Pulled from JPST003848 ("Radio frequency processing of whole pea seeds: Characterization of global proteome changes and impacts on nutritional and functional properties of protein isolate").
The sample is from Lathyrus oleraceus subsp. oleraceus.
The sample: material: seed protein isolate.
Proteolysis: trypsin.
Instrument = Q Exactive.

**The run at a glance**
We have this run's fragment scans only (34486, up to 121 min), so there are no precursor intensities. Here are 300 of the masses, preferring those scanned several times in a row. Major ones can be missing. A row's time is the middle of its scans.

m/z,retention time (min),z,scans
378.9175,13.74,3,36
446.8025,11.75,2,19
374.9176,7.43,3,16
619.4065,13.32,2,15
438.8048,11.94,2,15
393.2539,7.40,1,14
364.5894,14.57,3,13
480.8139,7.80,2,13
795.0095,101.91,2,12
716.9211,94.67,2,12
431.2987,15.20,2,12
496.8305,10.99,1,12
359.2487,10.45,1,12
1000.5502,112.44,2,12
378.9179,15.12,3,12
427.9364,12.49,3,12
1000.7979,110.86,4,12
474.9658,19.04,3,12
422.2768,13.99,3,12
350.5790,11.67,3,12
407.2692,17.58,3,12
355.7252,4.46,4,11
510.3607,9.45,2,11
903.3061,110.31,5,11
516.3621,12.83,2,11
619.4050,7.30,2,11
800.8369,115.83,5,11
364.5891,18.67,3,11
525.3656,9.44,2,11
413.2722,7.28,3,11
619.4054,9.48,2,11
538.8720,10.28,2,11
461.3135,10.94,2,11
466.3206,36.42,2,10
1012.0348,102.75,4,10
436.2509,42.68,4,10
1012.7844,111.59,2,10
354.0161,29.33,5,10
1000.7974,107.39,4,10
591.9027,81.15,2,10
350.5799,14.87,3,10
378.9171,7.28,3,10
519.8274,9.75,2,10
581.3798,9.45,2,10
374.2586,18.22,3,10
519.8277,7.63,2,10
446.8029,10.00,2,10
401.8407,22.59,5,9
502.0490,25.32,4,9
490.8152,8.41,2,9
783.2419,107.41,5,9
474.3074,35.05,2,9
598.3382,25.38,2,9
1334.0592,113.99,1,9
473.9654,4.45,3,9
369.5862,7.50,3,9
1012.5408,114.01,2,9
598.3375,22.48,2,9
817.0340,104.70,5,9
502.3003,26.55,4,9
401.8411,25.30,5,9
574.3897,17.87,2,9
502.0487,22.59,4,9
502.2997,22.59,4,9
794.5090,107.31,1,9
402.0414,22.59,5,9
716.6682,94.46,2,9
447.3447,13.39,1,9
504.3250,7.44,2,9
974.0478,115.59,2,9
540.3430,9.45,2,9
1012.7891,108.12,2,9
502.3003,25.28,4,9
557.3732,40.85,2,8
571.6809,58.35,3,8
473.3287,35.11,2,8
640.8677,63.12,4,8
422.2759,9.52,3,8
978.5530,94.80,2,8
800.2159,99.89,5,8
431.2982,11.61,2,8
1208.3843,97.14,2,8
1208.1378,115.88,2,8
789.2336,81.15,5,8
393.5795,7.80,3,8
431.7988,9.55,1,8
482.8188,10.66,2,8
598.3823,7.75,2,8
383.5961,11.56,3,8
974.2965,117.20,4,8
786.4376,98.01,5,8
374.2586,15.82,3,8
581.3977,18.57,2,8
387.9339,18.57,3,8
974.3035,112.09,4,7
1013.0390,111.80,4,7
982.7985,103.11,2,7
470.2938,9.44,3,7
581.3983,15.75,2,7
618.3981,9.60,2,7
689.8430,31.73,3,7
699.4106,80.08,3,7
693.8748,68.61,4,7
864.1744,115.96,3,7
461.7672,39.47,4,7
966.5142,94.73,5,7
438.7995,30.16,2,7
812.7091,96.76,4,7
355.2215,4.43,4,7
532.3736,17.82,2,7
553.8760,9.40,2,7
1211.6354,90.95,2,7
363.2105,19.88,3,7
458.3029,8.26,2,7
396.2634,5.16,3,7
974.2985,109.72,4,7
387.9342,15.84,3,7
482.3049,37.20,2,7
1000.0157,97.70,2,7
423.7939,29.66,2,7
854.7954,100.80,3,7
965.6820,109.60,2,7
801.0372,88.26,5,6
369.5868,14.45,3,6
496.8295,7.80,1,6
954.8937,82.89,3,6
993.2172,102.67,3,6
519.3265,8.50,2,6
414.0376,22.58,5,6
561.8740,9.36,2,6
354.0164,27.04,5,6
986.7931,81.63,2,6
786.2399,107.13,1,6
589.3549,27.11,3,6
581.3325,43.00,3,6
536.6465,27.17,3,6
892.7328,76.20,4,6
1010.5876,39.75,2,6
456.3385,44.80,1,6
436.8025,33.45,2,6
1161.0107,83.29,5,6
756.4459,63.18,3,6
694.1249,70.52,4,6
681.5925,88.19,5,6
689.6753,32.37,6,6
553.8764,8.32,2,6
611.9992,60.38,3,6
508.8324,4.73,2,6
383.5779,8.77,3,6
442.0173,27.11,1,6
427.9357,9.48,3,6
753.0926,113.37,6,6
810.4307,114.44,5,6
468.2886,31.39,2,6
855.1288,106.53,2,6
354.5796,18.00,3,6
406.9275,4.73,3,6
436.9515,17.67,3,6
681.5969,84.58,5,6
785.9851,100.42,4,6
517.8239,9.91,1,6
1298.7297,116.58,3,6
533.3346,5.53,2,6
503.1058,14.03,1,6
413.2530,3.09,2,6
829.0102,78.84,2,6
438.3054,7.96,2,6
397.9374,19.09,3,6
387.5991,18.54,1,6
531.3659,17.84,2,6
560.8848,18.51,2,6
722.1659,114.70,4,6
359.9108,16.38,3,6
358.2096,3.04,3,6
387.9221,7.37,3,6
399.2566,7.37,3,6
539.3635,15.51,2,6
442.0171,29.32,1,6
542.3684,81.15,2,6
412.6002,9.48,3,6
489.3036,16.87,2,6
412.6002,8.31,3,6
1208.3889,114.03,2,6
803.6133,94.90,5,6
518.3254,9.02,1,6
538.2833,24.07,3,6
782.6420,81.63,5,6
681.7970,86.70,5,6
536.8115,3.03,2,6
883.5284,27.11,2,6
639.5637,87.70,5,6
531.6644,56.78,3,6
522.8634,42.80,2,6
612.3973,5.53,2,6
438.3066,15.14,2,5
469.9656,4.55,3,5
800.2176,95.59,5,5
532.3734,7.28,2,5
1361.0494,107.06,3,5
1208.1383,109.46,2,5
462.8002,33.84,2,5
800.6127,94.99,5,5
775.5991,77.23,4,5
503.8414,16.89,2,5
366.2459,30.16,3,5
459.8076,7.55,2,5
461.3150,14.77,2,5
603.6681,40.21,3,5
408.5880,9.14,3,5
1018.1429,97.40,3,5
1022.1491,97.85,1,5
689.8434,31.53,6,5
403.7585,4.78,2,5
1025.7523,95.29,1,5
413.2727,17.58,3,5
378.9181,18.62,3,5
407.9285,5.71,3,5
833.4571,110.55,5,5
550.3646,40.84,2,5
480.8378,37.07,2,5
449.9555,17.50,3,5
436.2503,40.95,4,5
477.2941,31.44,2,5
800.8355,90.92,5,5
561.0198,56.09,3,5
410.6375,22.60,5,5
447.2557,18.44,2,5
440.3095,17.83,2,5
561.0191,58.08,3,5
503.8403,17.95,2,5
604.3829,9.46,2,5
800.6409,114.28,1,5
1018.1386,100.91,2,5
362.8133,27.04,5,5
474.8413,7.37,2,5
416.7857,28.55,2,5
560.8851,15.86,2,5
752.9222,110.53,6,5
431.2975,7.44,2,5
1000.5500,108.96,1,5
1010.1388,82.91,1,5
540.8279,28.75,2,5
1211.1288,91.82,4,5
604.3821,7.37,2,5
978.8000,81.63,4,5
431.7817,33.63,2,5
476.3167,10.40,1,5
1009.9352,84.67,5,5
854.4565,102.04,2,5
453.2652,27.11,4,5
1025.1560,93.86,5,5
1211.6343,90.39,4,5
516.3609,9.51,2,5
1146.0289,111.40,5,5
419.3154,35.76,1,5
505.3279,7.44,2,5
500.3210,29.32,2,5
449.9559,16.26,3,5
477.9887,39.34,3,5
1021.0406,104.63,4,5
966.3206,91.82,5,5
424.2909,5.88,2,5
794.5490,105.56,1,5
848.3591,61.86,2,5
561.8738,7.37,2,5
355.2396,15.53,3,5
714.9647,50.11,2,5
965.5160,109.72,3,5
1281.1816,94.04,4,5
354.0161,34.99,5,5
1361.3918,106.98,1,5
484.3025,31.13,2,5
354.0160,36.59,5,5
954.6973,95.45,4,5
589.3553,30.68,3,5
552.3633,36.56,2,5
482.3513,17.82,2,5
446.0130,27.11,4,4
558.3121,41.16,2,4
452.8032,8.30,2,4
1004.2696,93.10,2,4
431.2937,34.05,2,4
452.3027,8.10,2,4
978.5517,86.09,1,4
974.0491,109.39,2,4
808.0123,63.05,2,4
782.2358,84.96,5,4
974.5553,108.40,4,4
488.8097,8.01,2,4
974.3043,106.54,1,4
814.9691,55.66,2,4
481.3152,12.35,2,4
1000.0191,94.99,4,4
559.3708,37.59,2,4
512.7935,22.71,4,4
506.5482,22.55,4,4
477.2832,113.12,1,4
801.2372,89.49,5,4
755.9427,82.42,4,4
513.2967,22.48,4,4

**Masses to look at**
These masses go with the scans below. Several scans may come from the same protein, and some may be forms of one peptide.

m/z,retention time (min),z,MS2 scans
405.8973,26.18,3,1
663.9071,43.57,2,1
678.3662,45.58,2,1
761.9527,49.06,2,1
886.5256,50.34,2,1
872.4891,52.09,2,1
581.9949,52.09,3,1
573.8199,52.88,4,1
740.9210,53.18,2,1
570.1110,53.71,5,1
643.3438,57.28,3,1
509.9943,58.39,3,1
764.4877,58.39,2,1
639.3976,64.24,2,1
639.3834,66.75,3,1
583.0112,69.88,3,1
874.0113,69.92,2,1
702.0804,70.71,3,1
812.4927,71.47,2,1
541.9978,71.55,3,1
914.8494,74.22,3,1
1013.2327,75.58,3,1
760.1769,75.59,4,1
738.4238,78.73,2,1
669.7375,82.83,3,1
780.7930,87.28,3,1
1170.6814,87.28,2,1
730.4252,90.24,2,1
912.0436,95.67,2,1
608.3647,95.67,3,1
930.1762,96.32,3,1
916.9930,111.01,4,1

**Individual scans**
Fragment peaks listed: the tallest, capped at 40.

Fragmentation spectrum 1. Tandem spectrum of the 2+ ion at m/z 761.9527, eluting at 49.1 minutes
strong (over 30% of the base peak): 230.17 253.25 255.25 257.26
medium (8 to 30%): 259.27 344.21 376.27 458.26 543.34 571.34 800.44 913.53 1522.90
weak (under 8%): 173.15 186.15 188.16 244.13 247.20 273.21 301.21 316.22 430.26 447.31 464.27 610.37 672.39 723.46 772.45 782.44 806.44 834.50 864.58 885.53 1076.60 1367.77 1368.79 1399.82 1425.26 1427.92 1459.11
Suggested sequence: [TMT6plex]-NNLTQLYAK[TMT6plex] - 99%
Peak labels: 376.27 y1+; 447.31 y2+; 610.37 y3+; 723.46 y4+; 344.21 b1+; 458.26 b2+; 571.34 b3+; 672.39 b4+; 800.44 b5+; 913.53 b6+; 1076.60 b7+; 834.50 y5-NH3+; 782.44 b5-H2O+; 316.22 a1+; 430.26 a2+; 543.34 a3+; 772.45 a5+; 885.53 a6+; 1522.90 precursor+; 230.17 cleaved tag

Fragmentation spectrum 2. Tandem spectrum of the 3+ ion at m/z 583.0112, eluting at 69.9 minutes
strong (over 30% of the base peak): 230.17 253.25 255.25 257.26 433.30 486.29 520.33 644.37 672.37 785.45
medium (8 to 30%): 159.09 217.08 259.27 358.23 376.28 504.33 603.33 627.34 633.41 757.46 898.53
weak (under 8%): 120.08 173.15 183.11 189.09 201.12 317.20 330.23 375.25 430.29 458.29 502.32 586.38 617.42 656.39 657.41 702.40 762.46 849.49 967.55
Suggested sequence: [TMT6plex]-QQWLLSELSGK[TMT6plex] - 99%
Peak labels: 376.28 y1+; 433.30 y2+; 520.33 y3+; 633.41 y4+; 762.46 y5+; 849.49 y6+; 358.23 b1+; 486.29 b2+; 672.37 b3+; 785.45 b4+; 898.53 b5+; 502.32 y3-H2O+; 967.55 b6-H2O+; 330.23 a1+; 458.29 a2+; 644.37 a3+; 757.46 a4+; 183.11 internal-LS-H2O; 189.09 internal-SE-CO; 201.12 internal-LS; 217.08 internal-SE; 159.09 W immonium; 230.17 cleaved tag

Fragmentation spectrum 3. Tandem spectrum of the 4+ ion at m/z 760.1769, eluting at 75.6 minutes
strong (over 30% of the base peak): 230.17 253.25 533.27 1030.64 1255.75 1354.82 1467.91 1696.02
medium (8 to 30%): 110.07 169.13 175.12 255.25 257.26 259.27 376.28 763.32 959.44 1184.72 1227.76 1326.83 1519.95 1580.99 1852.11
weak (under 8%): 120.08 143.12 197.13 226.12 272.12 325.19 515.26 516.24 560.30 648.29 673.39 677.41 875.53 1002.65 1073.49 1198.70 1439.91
Suggested sequence: [TMT6plex]-GSWIK[TMT6plex]PGAVIIDVGINPVDDPSSSR - 99%
Peak labels: 175.12 y1+; 533.27 y5+; 648.29 y6+; 763.32 y7+; 959.44 y9+; 1073.49 y10+; 560.30 b3+; 673.39 b4+; 1030.64 b5+; 1184.72 b7+; 1255.75 b8+; 1354.82 b9+; 1467.91 b10+; 1580.99 b11+; 1696.02 b12+; 1852.11 b14+; 515.26 y5-H2O+; 516.24 y5-NH3+; 1002.65 a5+; 1227.76 a8+; 1326.83 a9+; 1439.91 a10+; 169.13 internal-PV-CO; 197.13 internal-PV; 226.12 internal-PGA; 272.12 internal-DVG; 325.19 internal-INP; 230.17 cleaved tag

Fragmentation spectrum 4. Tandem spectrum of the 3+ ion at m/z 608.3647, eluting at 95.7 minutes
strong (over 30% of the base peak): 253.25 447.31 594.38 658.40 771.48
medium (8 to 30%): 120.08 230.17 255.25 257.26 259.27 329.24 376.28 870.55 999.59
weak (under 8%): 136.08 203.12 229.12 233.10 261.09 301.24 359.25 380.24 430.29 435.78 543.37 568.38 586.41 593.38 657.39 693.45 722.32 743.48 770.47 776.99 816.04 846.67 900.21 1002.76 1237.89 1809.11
Suggested sequence: [TMT6plex]-VTIDLVEMVFAK[TMT6plex] - 65%; alternatively [TMT6plex]-VTLDLVEMVFAK[TMT6plex] - 35%
Mass alone cannot separate the I and L versions.
Peak labels, assuming the first: 376.28 y1+; 447.31 y2+; 594.38 y3+; 693.45 y4+; 329.24 b1+; 430.29 b2+; 543.37 b3+; 658.40 b4+; 771.48 b5+; 870.55 b6+; 999.59 b7+; 359.25 y1-NH3+; 301.24 a1+; 743.48 a5+; 229.12 internal-ID; 233.10 internal-EM-CO; 261.09 internal-EM; 120.08 F immonium; 230.17 cleaved tag

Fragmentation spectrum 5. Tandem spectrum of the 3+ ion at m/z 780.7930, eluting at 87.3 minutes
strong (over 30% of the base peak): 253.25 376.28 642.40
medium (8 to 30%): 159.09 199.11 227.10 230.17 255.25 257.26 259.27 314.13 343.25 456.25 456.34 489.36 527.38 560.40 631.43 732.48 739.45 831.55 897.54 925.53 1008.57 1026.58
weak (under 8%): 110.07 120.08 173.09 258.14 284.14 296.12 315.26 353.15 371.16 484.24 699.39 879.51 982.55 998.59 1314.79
Suggested sequence: [TMT6plex]-LLADPWTPESGLVTAALK[TMT6plex] - 99%
Peak labels: 376.28 y1+; 489.36 y2+; 560.40 y3+; 631.43 y4+; 732.48 y5+; 831.55 y6+; 1314.79 y11+; 343.25 b1+; 456.34 b2+; 527.38 b3+; 642.40 b4+; 739.45 b5+; 925.53 b6+; 1026.58 b7+; 1008.57 b7-H2O+; 315.26 a1+; 897.54 a6+; 998.59 a7+; 173.09 internal-TA; 199.11 internal-TP; 227.10 internal-PE; 258.14 internal-SGL; 284.14 internal-PW; 296.12 internal-PES-H2O; 314.13 internal-PES; 371.16 internal-PESG; 484.24 internal-PESGL; 159.09 W immonium; 230.17 cleaved tag

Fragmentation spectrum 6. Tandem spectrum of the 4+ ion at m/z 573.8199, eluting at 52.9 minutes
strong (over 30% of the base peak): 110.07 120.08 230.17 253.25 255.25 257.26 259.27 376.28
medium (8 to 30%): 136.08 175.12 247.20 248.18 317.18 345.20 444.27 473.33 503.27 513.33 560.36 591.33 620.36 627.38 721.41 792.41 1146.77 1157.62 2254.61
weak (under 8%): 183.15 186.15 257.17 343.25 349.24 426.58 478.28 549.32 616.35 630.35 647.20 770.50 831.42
Suggested sequence: [TMT6plex]-FTAATLEHGMHPPISPK[TMT6plex] - 99%
Peak labels: 376.28 y1+; 473.33 y2+; 560.36 y3+; 770.50 y5+; 478.28 b2+; 549.32 b3+; 620.36 b4+; 721.41 b5+; 1157.62 b9+; 349.24 a1+; 110.07 H immonium; 120.08 F immonium; 230.17 cleaved tag

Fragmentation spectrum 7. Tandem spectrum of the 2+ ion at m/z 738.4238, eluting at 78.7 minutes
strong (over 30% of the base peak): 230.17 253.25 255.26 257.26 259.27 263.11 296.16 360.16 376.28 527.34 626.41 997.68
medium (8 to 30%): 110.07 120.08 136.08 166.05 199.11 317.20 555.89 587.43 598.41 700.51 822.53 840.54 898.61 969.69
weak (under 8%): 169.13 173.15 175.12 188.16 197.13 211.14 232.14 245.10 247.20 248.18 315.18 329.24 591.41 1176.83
Suggested sequence: [TMT6plex]-SPIVITYLPPM[Oxidation] - 99%
Peak labels: 166.05 y1+; 263.11 y2+; 360.16 y3+; 317.20 b1+; 527.34 b3+; 626.41 b4+; 840.54 b6+; 199.11 y2-CH4SO+; 245.10 y2-H2O+; 296.16 y3-CH4SO+; 822.53 b6-H2O+; 598.41 a4+; 136.08 Y immonium; 230.17 cleaved tag

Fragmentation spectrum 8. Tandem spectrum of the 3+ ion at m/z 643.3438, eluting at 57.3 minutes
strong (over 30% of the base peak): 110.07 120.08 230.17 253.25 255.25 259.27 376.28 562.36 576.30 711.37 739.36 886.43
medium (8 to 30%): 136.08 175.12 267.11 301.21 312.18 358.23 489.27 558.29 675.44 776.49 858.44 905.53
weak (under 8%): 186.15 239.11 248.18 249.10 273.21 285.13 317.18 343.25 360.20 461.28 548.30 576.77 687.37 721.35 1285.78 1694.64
Suggested sequence: [TMT6plex]-AGMSYFHETIWK[TMT6plex] - 99%
Peak labels: 376.28 y1+; 562.36 y2+; 675.44 y3+; 776.49 y4+; 905.53 y5+; 301.21 b1+; 358.23 b2+; 489.27 b3+; 576.30 b4+; 739.36 b5+; 886.43 b6+; 576.77 b8++; 711.37 y9-H2O++; 558.29 b4-H2O+; 721.35 b5-H2O+; 273.21 a1+; 461.28 a3+; 548.30 a4+; 858.44 a6+; 239.11 internal-HE-CO; 249.10 internal-HE-H2O; 267.11 internal-HE; 285.13 internal-FH; 110.07 H immonium; 120.08 F immonium; 136.08 Y immonium; 230.17 cleaved tag

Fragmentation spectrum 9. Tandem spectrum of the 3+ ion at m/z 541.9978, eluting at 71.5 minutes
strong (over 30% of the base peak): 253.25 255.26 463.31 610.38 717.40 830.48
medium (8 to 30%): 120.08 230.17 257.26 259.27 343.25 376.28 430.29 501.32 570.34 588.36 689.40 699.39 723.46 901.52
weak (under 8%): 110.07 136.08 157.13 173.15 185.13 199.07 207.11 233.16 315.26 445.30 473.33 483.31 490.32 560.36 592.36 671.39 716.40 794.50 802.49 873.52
Suggested sequence: [TMT6plex]-LSASELAIFSK[TMT6plex] - 99%
Peak labels: 376.28 y1+; 463.31 y2+; 610.38 y3+; 723.46 y4+; 794.50 y5+; 343.25 b1+; 430.29 b2+; 501.32 b3+; 588.36 b4+; 717.40 b5+; 830.48 b6+; 901.52 b7+; 445.30 y2-H2O+; 592.36 y3-H2O+; 483.31 b3-H2O+; 570.34 b4-H2O+; 699.39 b5-H2O+; 315.26 a1+; 473.33 a3+; 560.36 a4+; 689.40 a5+; 802.49 a6+; 873.52 a7+; 157.13 internal-LA-CO; 185.13 internal-LA; 120.08 F immonium; 230.17 cleaved tag

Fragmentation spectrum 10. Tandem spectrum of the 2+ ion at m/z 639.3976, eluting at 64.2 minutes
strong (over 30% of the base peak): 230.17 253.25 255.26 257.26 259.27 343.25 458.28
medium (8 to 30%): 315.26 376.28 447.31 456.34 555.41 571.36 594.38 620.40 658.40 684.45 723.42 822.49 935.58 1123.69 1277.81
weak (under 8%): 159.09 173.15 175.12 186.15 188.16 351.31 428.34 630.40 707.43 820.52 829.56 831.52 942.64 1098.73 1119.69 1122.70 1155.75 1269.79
Suggested sequence: [TMT6plex]-IDLSPFK[TMT6plex] - 98%
Peak labels: 376.28 y1+; 620.40 y3+; 707.43 y4+; 820.52 y5+; 343.25 b1+; 458.28 b2+; 571.36 b3+; 658.40 b4+; 315.26 a1+; 630.40 a4+; 230.17 cleaved tag
Likely also present: [TMT6plex]-LIVEFAK[TMT6plex] (2+, m/z 639.42): 447.31 y2+; 456.34 b2+; 555.41 b3+; 594.38 y3+; 684.45 b4+; 723.42 y4+; 822.49 y5+; 831.52 b5+; 935.58 y6+

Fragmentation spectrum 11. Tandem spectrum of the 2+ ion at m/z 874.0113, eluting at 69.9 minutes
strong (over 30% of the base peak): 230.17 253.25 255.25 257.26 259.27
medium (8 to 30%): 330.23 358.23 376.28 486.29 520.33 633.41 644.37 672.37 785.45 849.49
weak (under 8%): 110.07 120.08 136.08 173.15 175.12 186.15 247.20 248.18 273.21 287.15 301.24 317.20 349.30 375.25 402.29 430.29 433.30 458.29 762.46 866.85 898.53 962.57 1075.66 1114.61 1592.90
The same neutral mass as scan 2, in a different charge state and at about the same time. The peaks in common include scan 2's b4+, b5+, y1+, y2+, y3+, y4+, y5+ and y6+.
Suggested sequence: [TMT6plex]-QQWLLSELSGK[TMT6plex] - 99%
Peak labels: 376.28 y1+; 433.30 y2+; 520.33 y3+; 633.41 y4+; 762.46 y5+; 849.49 y6+; 962.57 y7+; 1075.66 y8+; 358.23 b1+; 486.29 b2+; 672.37 b3+; 785.45 b4+; 898.53 b5+; 1114.61 b7+; 330.23 a1+; 458.29 a2+; 644.37 a3+; 230.17 cleaved tag

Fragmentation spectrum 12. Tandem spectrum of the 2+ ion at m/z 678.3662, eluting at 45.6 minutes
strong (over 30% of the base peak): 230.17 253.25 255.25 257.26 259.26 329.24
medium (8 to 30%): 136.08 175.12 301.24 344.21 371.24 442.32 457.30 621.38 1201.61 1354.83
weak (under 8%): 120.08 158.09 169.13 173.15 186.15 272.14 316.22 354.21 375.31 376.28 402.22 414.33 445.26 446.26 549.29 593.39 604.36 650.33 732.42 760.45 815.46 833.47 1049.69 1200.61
Suggested sequence: [TMT6plex]-NLFQTAYNR - 99%
Peak labels: 175.12 y1+; 344.21 b1+; 457.30 b2+; 604.36 b3+; 732.42 b4+; 833.47 b5+; 158.09 y1-NH3+; 272.14 y2-NH3+; 815.46 b5-H2O+; 316.22 a1+; 120.08 F immonium; 136.08 Y immonium; 230.17 cleaved tag

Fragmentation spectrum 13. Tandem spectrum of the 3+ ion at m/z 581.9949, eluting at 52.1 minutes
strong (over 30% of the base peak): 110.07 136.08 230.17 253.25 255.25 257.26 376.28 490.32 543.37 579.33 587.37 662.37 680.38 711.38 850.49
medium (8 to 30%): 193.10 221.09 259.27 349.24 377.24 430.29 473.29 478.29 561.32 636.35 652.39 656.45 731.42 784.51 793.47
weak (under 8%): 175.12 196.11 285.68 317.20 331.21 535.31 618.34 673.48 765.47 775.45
Suggested sequence: [TMT6plex]-FTTTIGYGSPNK[TMT6plex] - 99%
Peak labels: 376.28 y1+; 490.32 y2+; 587.37 y3+; 731.42 y5+; 377.24 b1+; 478.29 b2+; 579.33 b3+; 680.38 b4+; 793.47 b5+; 850.49 b6+; 473.29 y2-NH3+; 285.68 y3-NH3++; 561.32 b3-H2O+; 662.37 b4-H2O+; 775.45 b5-H2O+; 349.24 a1+; 652.39 a4+; 765.47 a5+; 193.10 internal-GY-CO; 221.09 internal-GY; 136.08 Y immonium; 230.17 cleaved tag
Likely also present: [TMT6plex]-SILIQHIPGPEGVR (3+, m/z 582.35): 175.12 y1+; 331.21 y3+; 430.29 b2+; 543.37 b3+; 656.45 b4+; 711.38 y7+; 784.51 b5+

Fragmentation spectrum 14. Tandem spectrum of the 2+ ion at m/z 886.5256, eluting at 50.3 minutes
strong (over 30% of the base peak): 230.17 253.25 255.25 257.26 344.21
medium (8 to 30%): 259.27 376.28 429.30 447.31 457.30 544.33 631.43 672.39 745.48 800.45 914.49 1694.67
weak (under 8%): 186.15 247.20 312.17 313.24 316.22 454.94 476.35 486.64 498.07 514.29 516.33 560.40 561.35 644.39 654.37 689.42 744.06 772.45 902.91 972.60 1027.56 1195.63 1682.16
Suggested sequence: [TMT6plex]-NLSQQNLNALAK[TMT6plex] - 99%
Peak labels: 376.28 y1+; 447.31 y2+; 560.40 y3+; 631.43 y4+; 745.48 y5+; 972.60 y7+; 344.21 b1+; 457.30 b2+; 544.33 b3+; 672.39 b4+; 800.45 b5+; 914.49 b6+; 1027.56 b7+; 654.37 b4-H2O+; 1195.63 b9-NH3+; 316.22 a1+; 429.30 a2+; 516.33 a3+; 644.39 a4+; 772.45 a5+; 230.17 cleaved tag

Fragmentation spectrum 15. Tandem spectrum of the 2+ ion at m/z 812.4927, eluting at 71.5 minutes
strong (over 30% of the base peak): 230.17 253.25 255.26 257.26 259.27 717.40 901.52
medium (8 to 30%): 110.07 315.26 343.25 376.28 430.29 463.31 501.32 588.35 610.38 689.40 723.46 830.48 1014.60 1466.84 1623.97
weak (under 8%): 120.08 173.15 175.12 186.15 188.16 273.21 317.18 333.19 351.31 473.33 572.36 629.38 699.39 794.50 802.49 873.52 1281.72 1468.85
The same neutral mass as scan 9, in a different charge state and at about the same time. The peaks in common include that scan's b5+, b6+, b7+, y1+, y2+, y3+, y4+ and y5+.
Suggested sequence: [TMT6plex]-LSASELAIFSK[TMT6plex] - 99%
Peak labels: 376.28 y1+; 463.31 y2+; 610.38 y3+; 723.46 y4+; 794.50 y5+; 1281.72 y10+; 343.25 b1+; 430.29 b2+; 501.32 b3+; 588.35 b4+; 717.40 b5+; 830.48 b6+; 901.52 b7+; 1014.60 b8+; 699.39 b5-H2O+; 315.26 a1+; 473.33 a3+; 689.40 a5+; 802.49 a6+; 873.52 a7+; 1623.97 precursor+; 120.08 F immonium; 230.17 cleaved tag

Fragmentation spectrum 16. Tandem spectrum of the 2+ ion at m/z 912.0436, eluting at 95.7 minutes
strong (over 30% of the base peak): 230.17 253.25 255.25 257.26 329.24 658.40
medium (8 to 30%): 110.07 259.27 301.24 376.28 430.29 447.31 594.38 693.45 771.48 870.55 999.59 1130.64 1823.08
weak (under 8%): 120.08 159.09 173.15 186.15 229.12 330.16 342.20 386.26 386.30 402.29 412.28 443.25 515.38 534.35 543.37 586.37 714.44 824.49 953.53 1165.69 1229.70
Suggested sequence: [TMT6plex]-VTIDLVEMVFAK[TMT6plex] - 65%; alternatively [TMT6plex]-VTLDLVEMVFAK[TMT6plex] - 35%
Mass alone cannot separate the I and L versions.
Peak labels, assuming the first: 376.28 y1+; 447.31 y2+; 594.38 y3+; 693.45 y4+; 824.49 y5+; 953.53 y6+; 1165.69 y8+; 329.24 b1+; 430.29 b2+; 543.37 b3+; 658.40 b4+; 771.48 b5+; 870.55 b6+; 999.59 b7+; 1130.64 b8+; 1229.70 b9+; 412.28 b2-H2O+; 301.24 a1+; 402.29 a2+; 515.38 a3+; 1823.08 precursor+; 229.12 internal-ID; 330.16 internal-TID; 342.20 internal-IDL; 443.25 internal-TIDL; 120.08 F immonium; 230.17 cleaved tag

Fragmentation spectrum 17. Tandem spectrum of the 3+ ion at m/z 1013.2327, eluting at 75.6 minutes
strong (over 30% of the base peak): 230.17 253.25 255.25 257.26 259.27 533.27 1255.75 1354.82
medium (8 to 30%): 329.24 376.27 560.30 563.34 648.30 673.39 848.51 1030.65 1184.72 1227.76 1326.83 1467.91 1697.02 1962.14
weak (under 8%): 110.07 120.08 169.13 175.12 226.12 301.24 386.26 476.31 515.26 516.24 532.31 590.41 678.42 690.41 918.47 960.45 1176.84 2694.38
The same neutral mass as scan 3, at another charge and at about the same time. The peaks in common include that scan's b5+, b7+, b8+, b9+, b10+, y1+, y5+ and y6+.
Suggested sequence: [TMT6plex]-GSWIK[TMT6plex]PGAVIIDVGINPVDDPSSSR - 90%
Peak labels: 175.12 y1+; 533.27 y5+; 648.30 y6+; 560.30 b3+; 673.39 b4+; 1030.65 b5+; 1184.72 b7+; 1255.75 b8+; 1354.82 b9+; 1467.91 b10+; 848.51 b12++; 515.26 y5-H2O+; 516.24 y5-NH3+; 918.47 y18-H2O++; 532.31 a3+; 1227.76 a8+; 1326.83 a9+; 226.12 internal-PGA; 230.17 cleaved tag

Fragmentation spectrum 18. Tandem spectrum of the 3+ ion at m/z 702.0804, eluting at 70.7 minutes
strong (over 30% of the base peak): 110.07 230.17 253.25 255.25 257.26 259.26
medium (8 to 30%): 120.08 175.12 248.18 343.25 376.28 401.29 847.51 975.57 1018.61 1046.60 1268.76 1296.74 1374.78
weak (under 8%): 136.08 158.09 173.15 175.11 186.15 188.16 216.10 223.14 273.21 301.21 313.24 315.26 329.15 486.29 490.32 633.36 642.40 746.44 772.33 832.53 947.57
Suggested sequence: [TMT6plex]-MK[TMT6plex]EQAITNLTDLLR - 90%
Peak labels: 175.12 y1+; 401.29 y3+; 847.51 b3+; 975.57 b4+; 1046.60 b5+; 1374.78 b8+; 158.09 y1-NH3+; 947.57 a4+; 1018.61 a5+; 230.17 cleaved tag

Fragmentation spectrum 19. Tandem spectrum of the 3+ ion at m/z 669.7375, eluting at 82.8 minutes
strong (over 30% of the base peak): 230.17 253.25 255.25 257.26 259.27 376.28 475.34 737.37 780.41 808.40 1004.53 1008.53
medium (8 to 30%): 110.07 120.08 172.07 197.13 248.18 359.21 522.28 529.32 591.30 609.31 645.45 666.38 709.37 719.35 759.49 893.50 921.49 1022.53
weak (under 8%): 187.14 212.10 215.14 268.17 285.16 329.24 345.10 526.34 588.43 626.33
Suggested sequence: [TMT6plex]-EYSQALTLLNGLVK[TMT6plex] - 99%
Peak labels: 376.28 y1+; 475.34 y2+; 588.43 y3+; 645.45 y4+; 759.49 y5+; 359.21 b1+; 522.28 b2+; 609.31 b3+; 737.37 b4+; 808.40 b5+; 921.49 b6+; 1022.53 b7+; 591.30 b3-H2O+; 719.35 b4-H2O+; 1004.53 b7-H2O+; 709.37 a4+; 780.41 a5+; 172.07 internal-NG; 187.14 internal-LT-CO; 197.13 internal-LT-H2O; 215.14 internal-LT; 285.16 internal-LNG; 230.17 cleaved tag

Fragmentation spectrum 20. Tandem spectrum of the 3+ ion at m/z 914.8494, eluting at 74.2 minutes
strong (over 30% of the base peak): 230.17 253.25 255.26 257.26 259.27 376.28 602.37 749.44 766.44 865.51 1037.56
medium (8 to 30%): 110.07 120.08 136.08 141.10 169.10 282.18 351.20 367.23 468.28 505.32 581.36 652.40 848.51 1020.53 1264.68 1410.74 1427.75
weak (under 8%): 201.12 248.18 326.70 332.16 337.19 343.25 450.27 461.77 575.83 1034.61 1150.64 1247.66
Suggested sequence: [TMT6plex]-HTLANVGDLNYPAISVVFPEK[TMT6plex] - 99%
Peak labels: 376.28 y1+; 505.32 y2+; 602.37 y3+; 749.44 y4+; 848.51 y5+; 1034.61 y7+; 367.23 b1+; 468.28 b2+; 581.36 b3+; 652.40 b4+; 326.70 b4++; 766.44 b5+; 865.51 b6+; 461.77 b7++; 1037.56 b8+; 1150.64 b9+; 575.83 b9++; 1264.68 b10+; 1427.75 b11+; 450.27 b2-H2O+; 282.18 b3-H2O++; 1020.53 b8-NH3+; 1247.66 b10-NH3+; 141.10 internal-PA-CO; 169.10 internal-PA; 201.12 internal-IS; 332.16 internal-YPA; 110.07 H immonium; 120.08 F immonium; 136.08 Y immonium; 230.17 cleaved tag

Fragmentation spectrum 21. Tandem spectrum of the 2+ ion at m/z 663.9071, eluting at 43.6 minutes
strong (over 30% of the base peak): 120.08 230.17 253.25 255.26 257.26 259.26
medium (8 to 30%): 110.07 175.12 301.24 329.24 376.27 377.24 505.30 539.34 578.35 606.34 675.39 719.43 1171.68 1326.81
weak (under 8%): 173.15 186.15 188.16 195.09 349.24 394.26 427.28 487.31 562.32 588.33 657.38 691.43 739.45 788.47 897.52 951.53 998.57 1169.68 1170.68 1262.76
Suggested sequence: [TMT6plex]-VTGTSLYK[TMT6plex] - 90%
Peak labels: 376.27 y1+; 539.34 y2+; 739.45 y4+; 897.52 y6+; 998.57 y7+; 329.24 b1+; 487.31 b3+; 675.39 b5+; 788.47 b6+; 951.53 b7+; 657.38 b5-H2O+; 301.24 a1+; 1326.81 precursor+; 230.17 cleaved tag

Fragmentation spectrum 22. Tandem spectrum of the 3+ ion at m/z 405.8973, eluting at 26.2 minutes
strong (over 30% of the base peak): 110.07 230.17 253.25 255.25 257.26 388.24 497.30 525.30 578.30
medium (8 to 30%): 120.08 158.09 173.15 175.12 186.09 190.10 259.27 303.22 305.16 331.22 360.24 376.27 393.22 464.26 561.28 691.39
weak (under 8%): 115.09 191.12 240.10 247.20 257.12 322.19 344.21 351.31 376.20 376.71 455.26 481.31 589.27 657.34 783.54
Suggested sequence: [TMT6plex]-TGHINAAFR - 75%
Peak labels: 175.12 y1+; 322.19 y2+; 393.22 y3+; 464.26 y4+; 578.30 y5+; 691.39 y6+; 331.22 b1+; 388.24 b2+; 525.30 b3+; 376.71 b5++; 158.09 y1-NH3+; 305.16 y2-NH3+; 376.20 y3-NH3+; 561.28 y5-NH3+; 303.22 a1+; 360.24 a2+; 497.30 a3+; 186.09 internal-NA; 257.12 internal-NAA; 110.07 H immonium; 120.08 F immonium; 230.17 cleaved tag

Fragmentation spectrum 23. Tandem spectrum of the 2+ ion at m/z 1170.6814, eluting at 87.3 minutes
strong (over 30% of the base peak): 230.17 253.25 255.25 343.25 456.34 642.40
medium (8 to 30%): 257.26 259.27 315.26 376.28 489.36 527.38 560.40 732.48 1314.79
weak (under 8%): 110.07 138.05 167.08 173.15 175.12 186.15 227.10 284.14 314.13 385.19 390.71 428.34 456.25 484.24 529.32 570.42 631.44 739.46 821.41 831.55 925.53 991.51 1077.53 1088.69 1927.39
Same neutral mass as scan 5, in a different charge state and at about the same time. Recurring here: scan 5's b6+, y1+, y2+, y3+, y4+, y5+, y6+ and y11+.
Suggested sequence: [TMT6plex]-LLADPWTPESGLVTAALK[TMT6plex] - 99%
Peak labels: 376.28 y1+; 489.36 y2+; 560.40 y3+; 631.44 y4+; 732.48 y5+; 831.55 y6+; 1088.69 y9+; 1314.79 y11+; 343.25 b1+; 456.34 b2+; 527.38 b3+; 642.40 b4+; 739.46 b5+; 925.53 b6+; 315.26 a1+; 428.34 a2+; 227.10 internal-PE; 284.14 internal-PW; 314.13 internal-PES; 385.19 internal-PWT; 484.24 internal-PESGL; 230.17 cleaved tag

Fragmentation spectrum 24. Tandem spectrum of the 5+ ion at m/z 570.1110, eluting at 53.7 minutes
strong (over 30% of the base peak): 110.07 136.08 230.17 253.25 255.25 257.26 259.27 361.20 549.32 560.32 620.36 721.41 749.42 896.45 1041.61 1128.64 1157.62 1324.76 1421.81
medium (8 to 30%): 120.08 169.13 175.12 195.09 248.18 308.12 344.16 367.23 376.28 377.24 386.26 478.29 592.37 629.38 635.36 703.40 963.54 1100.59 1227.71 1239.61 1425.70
Suggested sequence: [TMT6plex]-FTAATLEHGMHPPVSPK[TMT6plex]PEWR - 99%
Peak labels: 175.12 y1+; 361.20 y2+; 1041.61 y6+; 1128.64 y7+; 1227.71 y8+; 1324.76 y9+; 1421.81 y10+; 377.24 b1+; 478.29 b2+; 549.32 b3+; 620.36 b4+; 721.41 b5+; 963.54 b7+; 1100.59 b8+; 1157.62 b9+; 703.40 b5-H2O+; 195.09 internal-HG; 110.07 H immonium; 120.08 F immonium; 230.17 cleaved tag

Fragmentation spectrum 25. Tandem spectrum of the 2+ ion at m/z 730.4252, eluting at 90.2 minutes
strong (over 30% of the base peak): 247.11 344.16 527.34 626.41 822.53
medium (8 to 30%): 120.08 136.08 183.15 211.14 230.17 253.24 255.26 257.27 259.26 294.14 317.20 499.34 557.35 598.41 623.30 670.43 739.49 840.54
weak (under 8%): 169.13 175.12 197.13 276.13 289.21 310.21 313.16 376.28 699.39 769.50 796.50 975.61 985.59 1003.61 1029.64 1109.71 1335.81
Relative to scan 7, the neutral mass is about 16.00 Da lighter. Shared peaks include that scan's b1+, b3+, b4+ and b6+. Moved by the same mass: scan 7's y2+ to 247.11, y3+ to 344.16.
Suggested sequence: [TMT6plex]-SPIVITYLPPM - 99%
Peak labels: 247.11 y2+; 344.16 y3+; 317.20 b1+; 527.34 b3+; 626.41 b4+; 739.49 b5+; 840.54 b6+; 1003.61 b7+; 822.53 b6-H2O+; 985.59 b7-H2O+; 289.21 a1+; 499.34 a3+; 598.41 a4+; 975.61 a7+; 183.15 internal-PI-CO; 211.14 internal-PI; 310.21 internal-PIV; 136.08 Y immonium; 230.17 cleaved tag

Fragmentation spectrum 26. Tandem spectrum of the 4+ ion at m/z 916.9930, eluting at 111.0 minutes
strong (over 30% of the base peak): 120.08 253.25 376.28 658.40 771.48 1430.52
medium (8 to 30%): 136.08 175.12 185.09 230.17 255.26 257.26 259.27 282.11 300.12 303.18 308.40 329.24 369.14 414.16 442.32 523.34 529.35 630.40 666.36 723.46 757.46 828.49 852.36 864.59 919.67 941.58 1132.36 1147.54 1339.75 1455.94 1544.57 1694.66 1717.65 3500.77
Suggested sequence: [TMT6plex]-VISELPSDNFGAYIISMATSPSDVLAVELLQR - 90%
Peak labels: 175.12 y1+; 303.18 y2+; 757.46 y6+; 828.49 y7+; 941.58 y8+; 1339.75 y12+; 329.24 b1+; 442.32 b2+; 529.35 b3+; 658.40 b4+; 771.48 b5+; 630.40 a4+; 185.09 internal-PS; 282.11 internal-PSD-H2O; 300.12 internal-PSD; 414.16 internal-PSDN; 120.08 F immonium; 136.08 Y immonium; 230.17 cleaved tag

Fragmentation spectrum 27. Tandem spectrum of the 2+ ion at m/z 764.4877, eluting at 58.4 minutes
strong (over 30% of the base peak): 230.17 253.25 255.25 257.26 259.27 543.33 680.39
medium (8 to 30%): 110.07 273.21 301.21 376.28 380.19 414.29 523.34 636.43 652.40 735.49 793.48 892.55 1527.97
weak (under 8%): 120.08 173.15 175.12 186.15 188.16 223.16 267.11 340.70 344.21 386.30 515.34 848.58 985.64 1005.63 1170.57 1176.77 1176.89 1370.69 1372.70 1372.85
Suggested sequence: [TMT6plex]-AIEHIVLFK[TMT6plex] - 99%
Peak labels: 376.28 y1+; 523.34 y2+; 636.43 y3+; 735.49 y4+; 848.58 y5+; 985.64 y6+; 301.21 b1+; 414.29 b2+; 543.33 b3+; 680.39 b4+; 340.70 b4++; 793.48 b5+; 892.55 b6+; 1005.63 b7+; 273.21 a1+; 386.30 a2+; 515.34 a3+; 652.40 a4+; 1527.97 precursor+; 380.19 internal-IEH; 110.07 H immonium; 120.08 F immonium; 230.17 cleaved tag

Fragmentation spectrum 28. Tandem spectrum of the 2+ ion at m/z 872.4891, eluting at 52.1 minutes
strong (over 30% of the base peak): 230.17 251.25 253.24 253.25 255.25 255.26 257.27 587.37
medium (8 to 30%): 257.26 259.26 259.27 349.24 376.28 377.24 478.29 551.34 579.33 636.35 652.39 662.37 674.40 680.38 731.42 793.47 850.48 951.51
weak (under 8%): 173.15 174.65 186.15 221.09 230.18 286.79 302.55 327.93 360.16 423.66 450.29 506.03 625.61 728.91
Same neutral mass as scan 13, at another charge and at about the same time. Recurring here: scan 13's b2+, b3+, b4+, b5+, b6+, y1+, y3+ and y5+.
Suggested sequence: [TMT6plex]-FTTTIGYGSPNK[TMT6plex] - 99%
Peak labels: 376.28 y1+; 587.37 y3+; 674.40 y4+; 731.42 y5+; 951.51 y7+; 377.24 b1+; 478.29 b2+; 579.33 b3+; 680.38 b4+; 793.47 b5+; 850.48 b6+; 662.37 b4-H2O+; 349.24 a1+; 450.29 a2+; 551.34 a3+; 652.39 a4+; 230.17 cleaved tag

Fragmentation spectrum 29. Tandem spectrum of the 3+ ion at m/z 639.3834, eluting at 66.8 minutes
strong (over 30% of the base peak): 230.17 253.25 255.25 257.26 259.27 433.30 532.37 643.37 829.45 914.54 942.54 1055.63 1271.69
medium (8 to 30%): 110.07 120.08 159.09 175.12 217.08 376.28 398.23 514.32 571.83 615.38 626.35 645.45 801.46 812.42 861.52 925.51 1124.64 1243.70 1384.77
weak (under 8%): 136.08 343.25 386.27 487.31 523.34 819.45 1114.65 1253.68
Suggested sequence: [TMT6plex]-RQEWLLSELVGK[TMT6plex] - 99%
Peak labels: 376.28 y1+; 433.30 y2+; 532.37 y3+; 645.45 y4+; 861.52 y6+; 386.27 b1+; 643.37 b3+; 829.45 b4+; 942.54 b5+; 1055.63 b6+; 571.83 b7++; 1271.69 b8+; 1384.77 b9+; 626.35 b3-NH3+; 812.42 b4-NH3+; 925.51 b5-NH3+; 1124.64 b7-H2O+; 1253.68 b8-H2O+; 615.38 a3+; 801.46 a4+; 914.54 a5+; 1243.70 a8+; 217.08 internal-SE; 159.09 W immonium; 230.17 cleaved tag

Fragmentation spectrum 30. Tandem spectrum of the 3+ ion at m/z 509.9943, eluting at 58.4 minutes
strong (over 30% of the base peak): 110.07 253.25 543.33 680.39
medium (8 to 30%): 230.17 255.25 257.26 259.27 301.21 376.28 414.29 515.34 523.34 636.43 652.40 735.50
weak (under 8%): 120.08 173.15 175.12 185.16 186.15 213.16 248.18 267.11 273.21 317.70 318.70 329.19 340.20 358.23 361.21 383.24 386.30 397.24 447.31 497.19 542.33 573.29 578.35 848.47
Same neutral mass as scan 27, at another charge and at about the same time. Shared peaks include scan 27's b1+, b2+, b3+, b4+, y1+, y2+, y3+ and y4+.
Suggested sequence: [TMT6plex]-AIEHIVLFK[TMT6plex] - 99%
Peak labels: 376.28 y1+; 523.34 y2+; 636.43 y3+; 735.50 y4+; 301.21 b1+; 414.29 b2+; 543.33 b3+; 680.39 b4+; 397.24 b5++; 273.21 a1+; 386.30 a2+; 515.34 a3+; 652.40 a4+; 185.16 internal-IV-CO; 213.16 internal-IV; 267.11 internal-EH; 110.07 H immonium; 120.08 F immonium; 230.17 cleaved tag

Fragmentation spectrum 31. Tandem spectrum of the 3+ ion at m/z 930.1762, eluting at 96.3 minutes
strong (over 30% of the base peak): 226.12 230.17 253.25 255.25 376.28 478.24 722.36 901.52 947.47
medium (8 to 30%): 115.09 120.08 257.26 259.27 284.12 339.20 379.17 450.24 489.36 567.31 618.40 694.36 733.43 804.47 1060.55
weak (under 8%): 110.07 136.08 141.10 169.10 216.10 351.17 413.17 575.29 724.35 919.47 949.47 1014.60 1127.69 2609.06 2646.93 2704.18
Suggested sequence: [+229.1629]-C[+45.9877]VPFPQILDSSQALLPADELK[+229.1629] - 90%
Peak labels: 376.28 y1+; 489.36 y2+; 618.40 y3+; 733.43 y4+; 804.47 y5+; 901.52 y6+; 1014.60 y7+; 1127.69 y8+; 379.17 b1+; 478.24 b2+; 575.29 b3+; 722.36 b4+; 947.47 b6+; 1060.55 b7+; 351.17 a1+; 450.24 a2+; 694.36 a4+; 919.47 a6+; 141.10 internal-PA-CO; 169.10 internal-PA; 216.10 internal-SQ; 226.12 internal-PQ; 284.12 internal-PAD; 339.20 internal-PQI; 413.17 internal-PADE; 567.31 internal-PQILD; 120.08 F immonium; 230.17 cleaved tag

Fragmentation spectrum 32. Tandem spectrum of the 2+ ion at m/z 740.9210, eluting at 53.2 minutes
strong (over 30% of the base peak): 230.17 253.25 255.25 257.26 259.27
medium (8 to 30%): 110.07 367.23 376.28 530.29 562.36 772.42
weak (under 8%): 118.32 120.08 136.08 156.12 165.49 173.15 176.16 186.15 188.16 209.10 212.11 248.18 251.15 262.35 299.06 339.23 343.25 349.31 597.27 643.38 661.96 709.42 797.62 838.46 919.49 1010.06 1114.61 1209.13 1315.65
Suggested sequence: [TMT6plex]-HYIEFWK[TMT6plex] - 99%
Peak labels: 376.28 y1+; 562.36 y2+; 709.42 y3+; 838.46 y4+; 1114.61 y6+; 367.23 b1+; 530.29 b2+; 643.38 b3+; 772.42 b4+; 919.49 b5+; 339.23 a1+; 110.07 H immonium; 120.08 F immonium; 136.08 Y immonium; 230.17 cleaved tag

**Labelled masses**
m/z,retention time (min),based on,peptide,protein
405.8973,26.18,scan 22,[TMT6plex]-TGHINAAFR (uncertain),-
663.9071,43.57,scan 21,[TMT6plex]-VTGTSLYK[TMT6plex],Subtilisin-like protease SBT1.3 (A0A9D5AAG4)
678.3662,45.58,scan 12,[TMT6plex]-NLFQTAYNR,Long chain acyl-CoA synthetase 8 (A0A9D4WRR2)
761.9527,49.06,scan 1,[TMT6plex]-NNLTQLYAK[TMT6plex],a variant or close relative of Phosphoenolpyruvate carboxylase (P51062)
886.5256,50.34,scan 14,[TMT6plex]-NLSQQNLNALAK[TMT6plex],transketolase (A0A9D4VXU0)
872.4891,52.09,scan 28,[TMT6plex]-FTTTIGYGSPNK[TMT6plex],transketolase (A0A9D4VXU0)
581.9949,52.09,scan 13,[TMT6plex]-FTTTIGYGSPNK[TMT6plex],transketolase (A0A9D4VXU0)
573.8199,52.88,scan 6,[TMT6plex]-FTAATLEHGMHPPISPK[TMT6plex],a variant or close relative of Phosphoenolpyruvate carboxylase (P51062)
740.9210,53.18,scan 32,[TMT6plex]-HYIEFWK[TMT6plex],Phosphoenolpyruvate carboxylase (P51062)
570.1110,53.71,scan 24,[TMT6plex]-FTAATLEHGMHPPVSPK[TMT6plex]PEWR,a variant or close relative of Phosphoenolpyruvate carboxylase (P51062)
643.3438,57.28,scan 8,[TMT6plex]-AGMSYFHETIWK[TMT6plex],Phosphoenolpyruvate carboxylase (P51062)
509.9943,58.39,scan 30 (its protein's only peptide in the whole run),[TMT6plex]-AIEHIVLFK[TMT6plex],Stress-response A/B barrel domain-containing protein (A0A9D4X7K7) (rests on one peptide)
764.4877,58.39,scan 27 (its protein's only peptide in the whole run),[TMT6plex]-AIEHIVLFK[TMT6plex],Stress-response A/B barrel domain-containing protein (A0A9D4X7K7) (rests on one peptide)
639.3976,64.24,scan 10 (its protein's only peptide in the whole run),[TMT6plex]-IDLSPFK[TMT6plex],Plastid lipid-associated protein/fibrillin conserved domain-containing protein (A0A9D5BNP7) (rests on one peptide)
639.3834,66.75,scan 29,[TMT6plex]-RQEWLLSELVGK[TMT6plex],Phosphoenolpyruvate carboxylase (P51062)
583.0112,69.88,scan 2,[TMT6plex]-QQWLLSELSGK[TMT6plex],a variant or close relative of Phosphoenolpyruvate carboxylase (P51062)
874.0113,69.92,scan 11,[TMT6plex]-QQWLLSELSGK[TMT6plex],a variant or close relative of Phosphoenolpyruvate carboxylase (P51062)
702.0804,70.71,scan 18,[TMT6plex]-MK[TMT6plex]EQAITNLTDLLR,26S proteasome regulatory subunit rpn6 (A0A9D4W111)
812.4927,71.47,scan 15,[TMT6plex]-LSASELAIFSK[TMT6plex],Subtilisin-like protease SBT1.3 (A0A9D5AAG4)
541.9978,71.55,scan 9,[TMT6plex]-LSASELAIFSK[TMT6plex],Subtilisin-like protease SBT1.3 (A0A9D5AAG4)
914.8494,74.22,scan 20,[TMT6plex]-HTLANVGDLNYPAISVVFPEK[TMT6plex],Subtilisin-like protease SBT1.3 (A0A9D5AAG4)
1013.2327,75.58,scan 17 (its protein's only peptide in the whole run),[TMT6plex]-GSWIK[TMT6plex]PGAVIIDVGINPVDDPSSSR,Bifunctional protein FolD 4 (A0A9D4XWE4) (rests on one peptide)
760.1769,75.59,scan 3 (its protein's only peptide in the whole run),[TMT6plex]-GSWIK[TMT6plex]PGAVIIDVGINPVDDPSSSR,Bifunctional protein FolD 4 (A0A9D4XWE4) (rests on one peptide)
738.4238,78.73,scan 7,[TMT6plex]-SPIVITYLPPM[Oxidation],Subtilisin-like protease SBT1.3 (A0A9D5AAG4)
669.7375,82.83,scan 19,[TMT6plex]-EYSQALTLLNGLVK[TMT6plex],26S proteasome regulatory subunit rpn6 (A0A9D4W111)
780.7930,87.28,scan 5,[TMT6plex]-LLADPWTPESGLVTAALK[TMT6plex],Long chain acyl-CoA synthetase 8 (A0A9D4WRR2)
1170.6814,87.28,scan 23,[TMT6plex]-LLADPWTPESGLVTAALK[TMT6plex],Long chain acyl-CoA synthetase 8 (A0A9D4WRR2)
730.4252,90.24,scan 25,[TMT6plex]-SPIVITYLPPM,Subtilisin-like protease SBT1.3 (A0A9D5AAG4)
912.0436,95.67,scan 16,[TMT6plex]-VTIDLVEMVFAK[TMT6plex] (I or L uncertain),Phosphoenolpyruvate carboxylase (P51062)
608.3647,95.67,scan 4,[TMT6plex]-VTIDLVEMVFAK[TMT6plex] (I or L uncertain),Phosphoenolpyruvate carboxylase (P51062)
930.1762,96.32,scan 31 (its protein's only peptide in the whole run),[+229.1629]-C[+45.9877]VPFPQILDSSQALLPADELK[+229.1629],Sulfurtransferase (A0A9D4YKE6) (rests on one peptide)
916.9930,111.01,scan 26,[TMT6plex]-VISELPSDNFGAYIISMATSPSDVLAVELLQR,a variant or close relative of Phosphoenolpyruvate carboxylase (P51062)

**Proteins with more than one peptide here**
- Scans 1, 2, 4, 6, 8, 11, 16, 24, 26, 29 and 32: 9 peptides of Phosphoenolpyruvate carboxylase (P51062) or of its close relatives.
- Scans 5, 12 and 23: 2 peptides of Long chain acyl-CoA synthetase 8 (KIW84_053074, A0A9D4WRR2). These scans cover residues 408-416 and 690-707 of its 726 residues.
- Scans 7, 9, 15, 20, 21 and 25: 4 peptides of Subtilisin-like protease SBT1.3 (KIW84_065493, A0A9D5AAG4). These scans cover residues 373-380, 655-665, 673-693 and 774-784 of its 784 residues.
- Scans 13, 14 and 28: 2 peptides of transketolase (KIW84_076434, A0A9D4VXU0). These scans cover residues 319-330 and 432-443 of its 738 residues.
- Scans 18 and 19: 2 peptides of 26S proteasome regulatory subunit rpn6 (KIW84_060937, A0A9D4W111). These scans cover residues 92-105 and 189-202 of its 469 residues.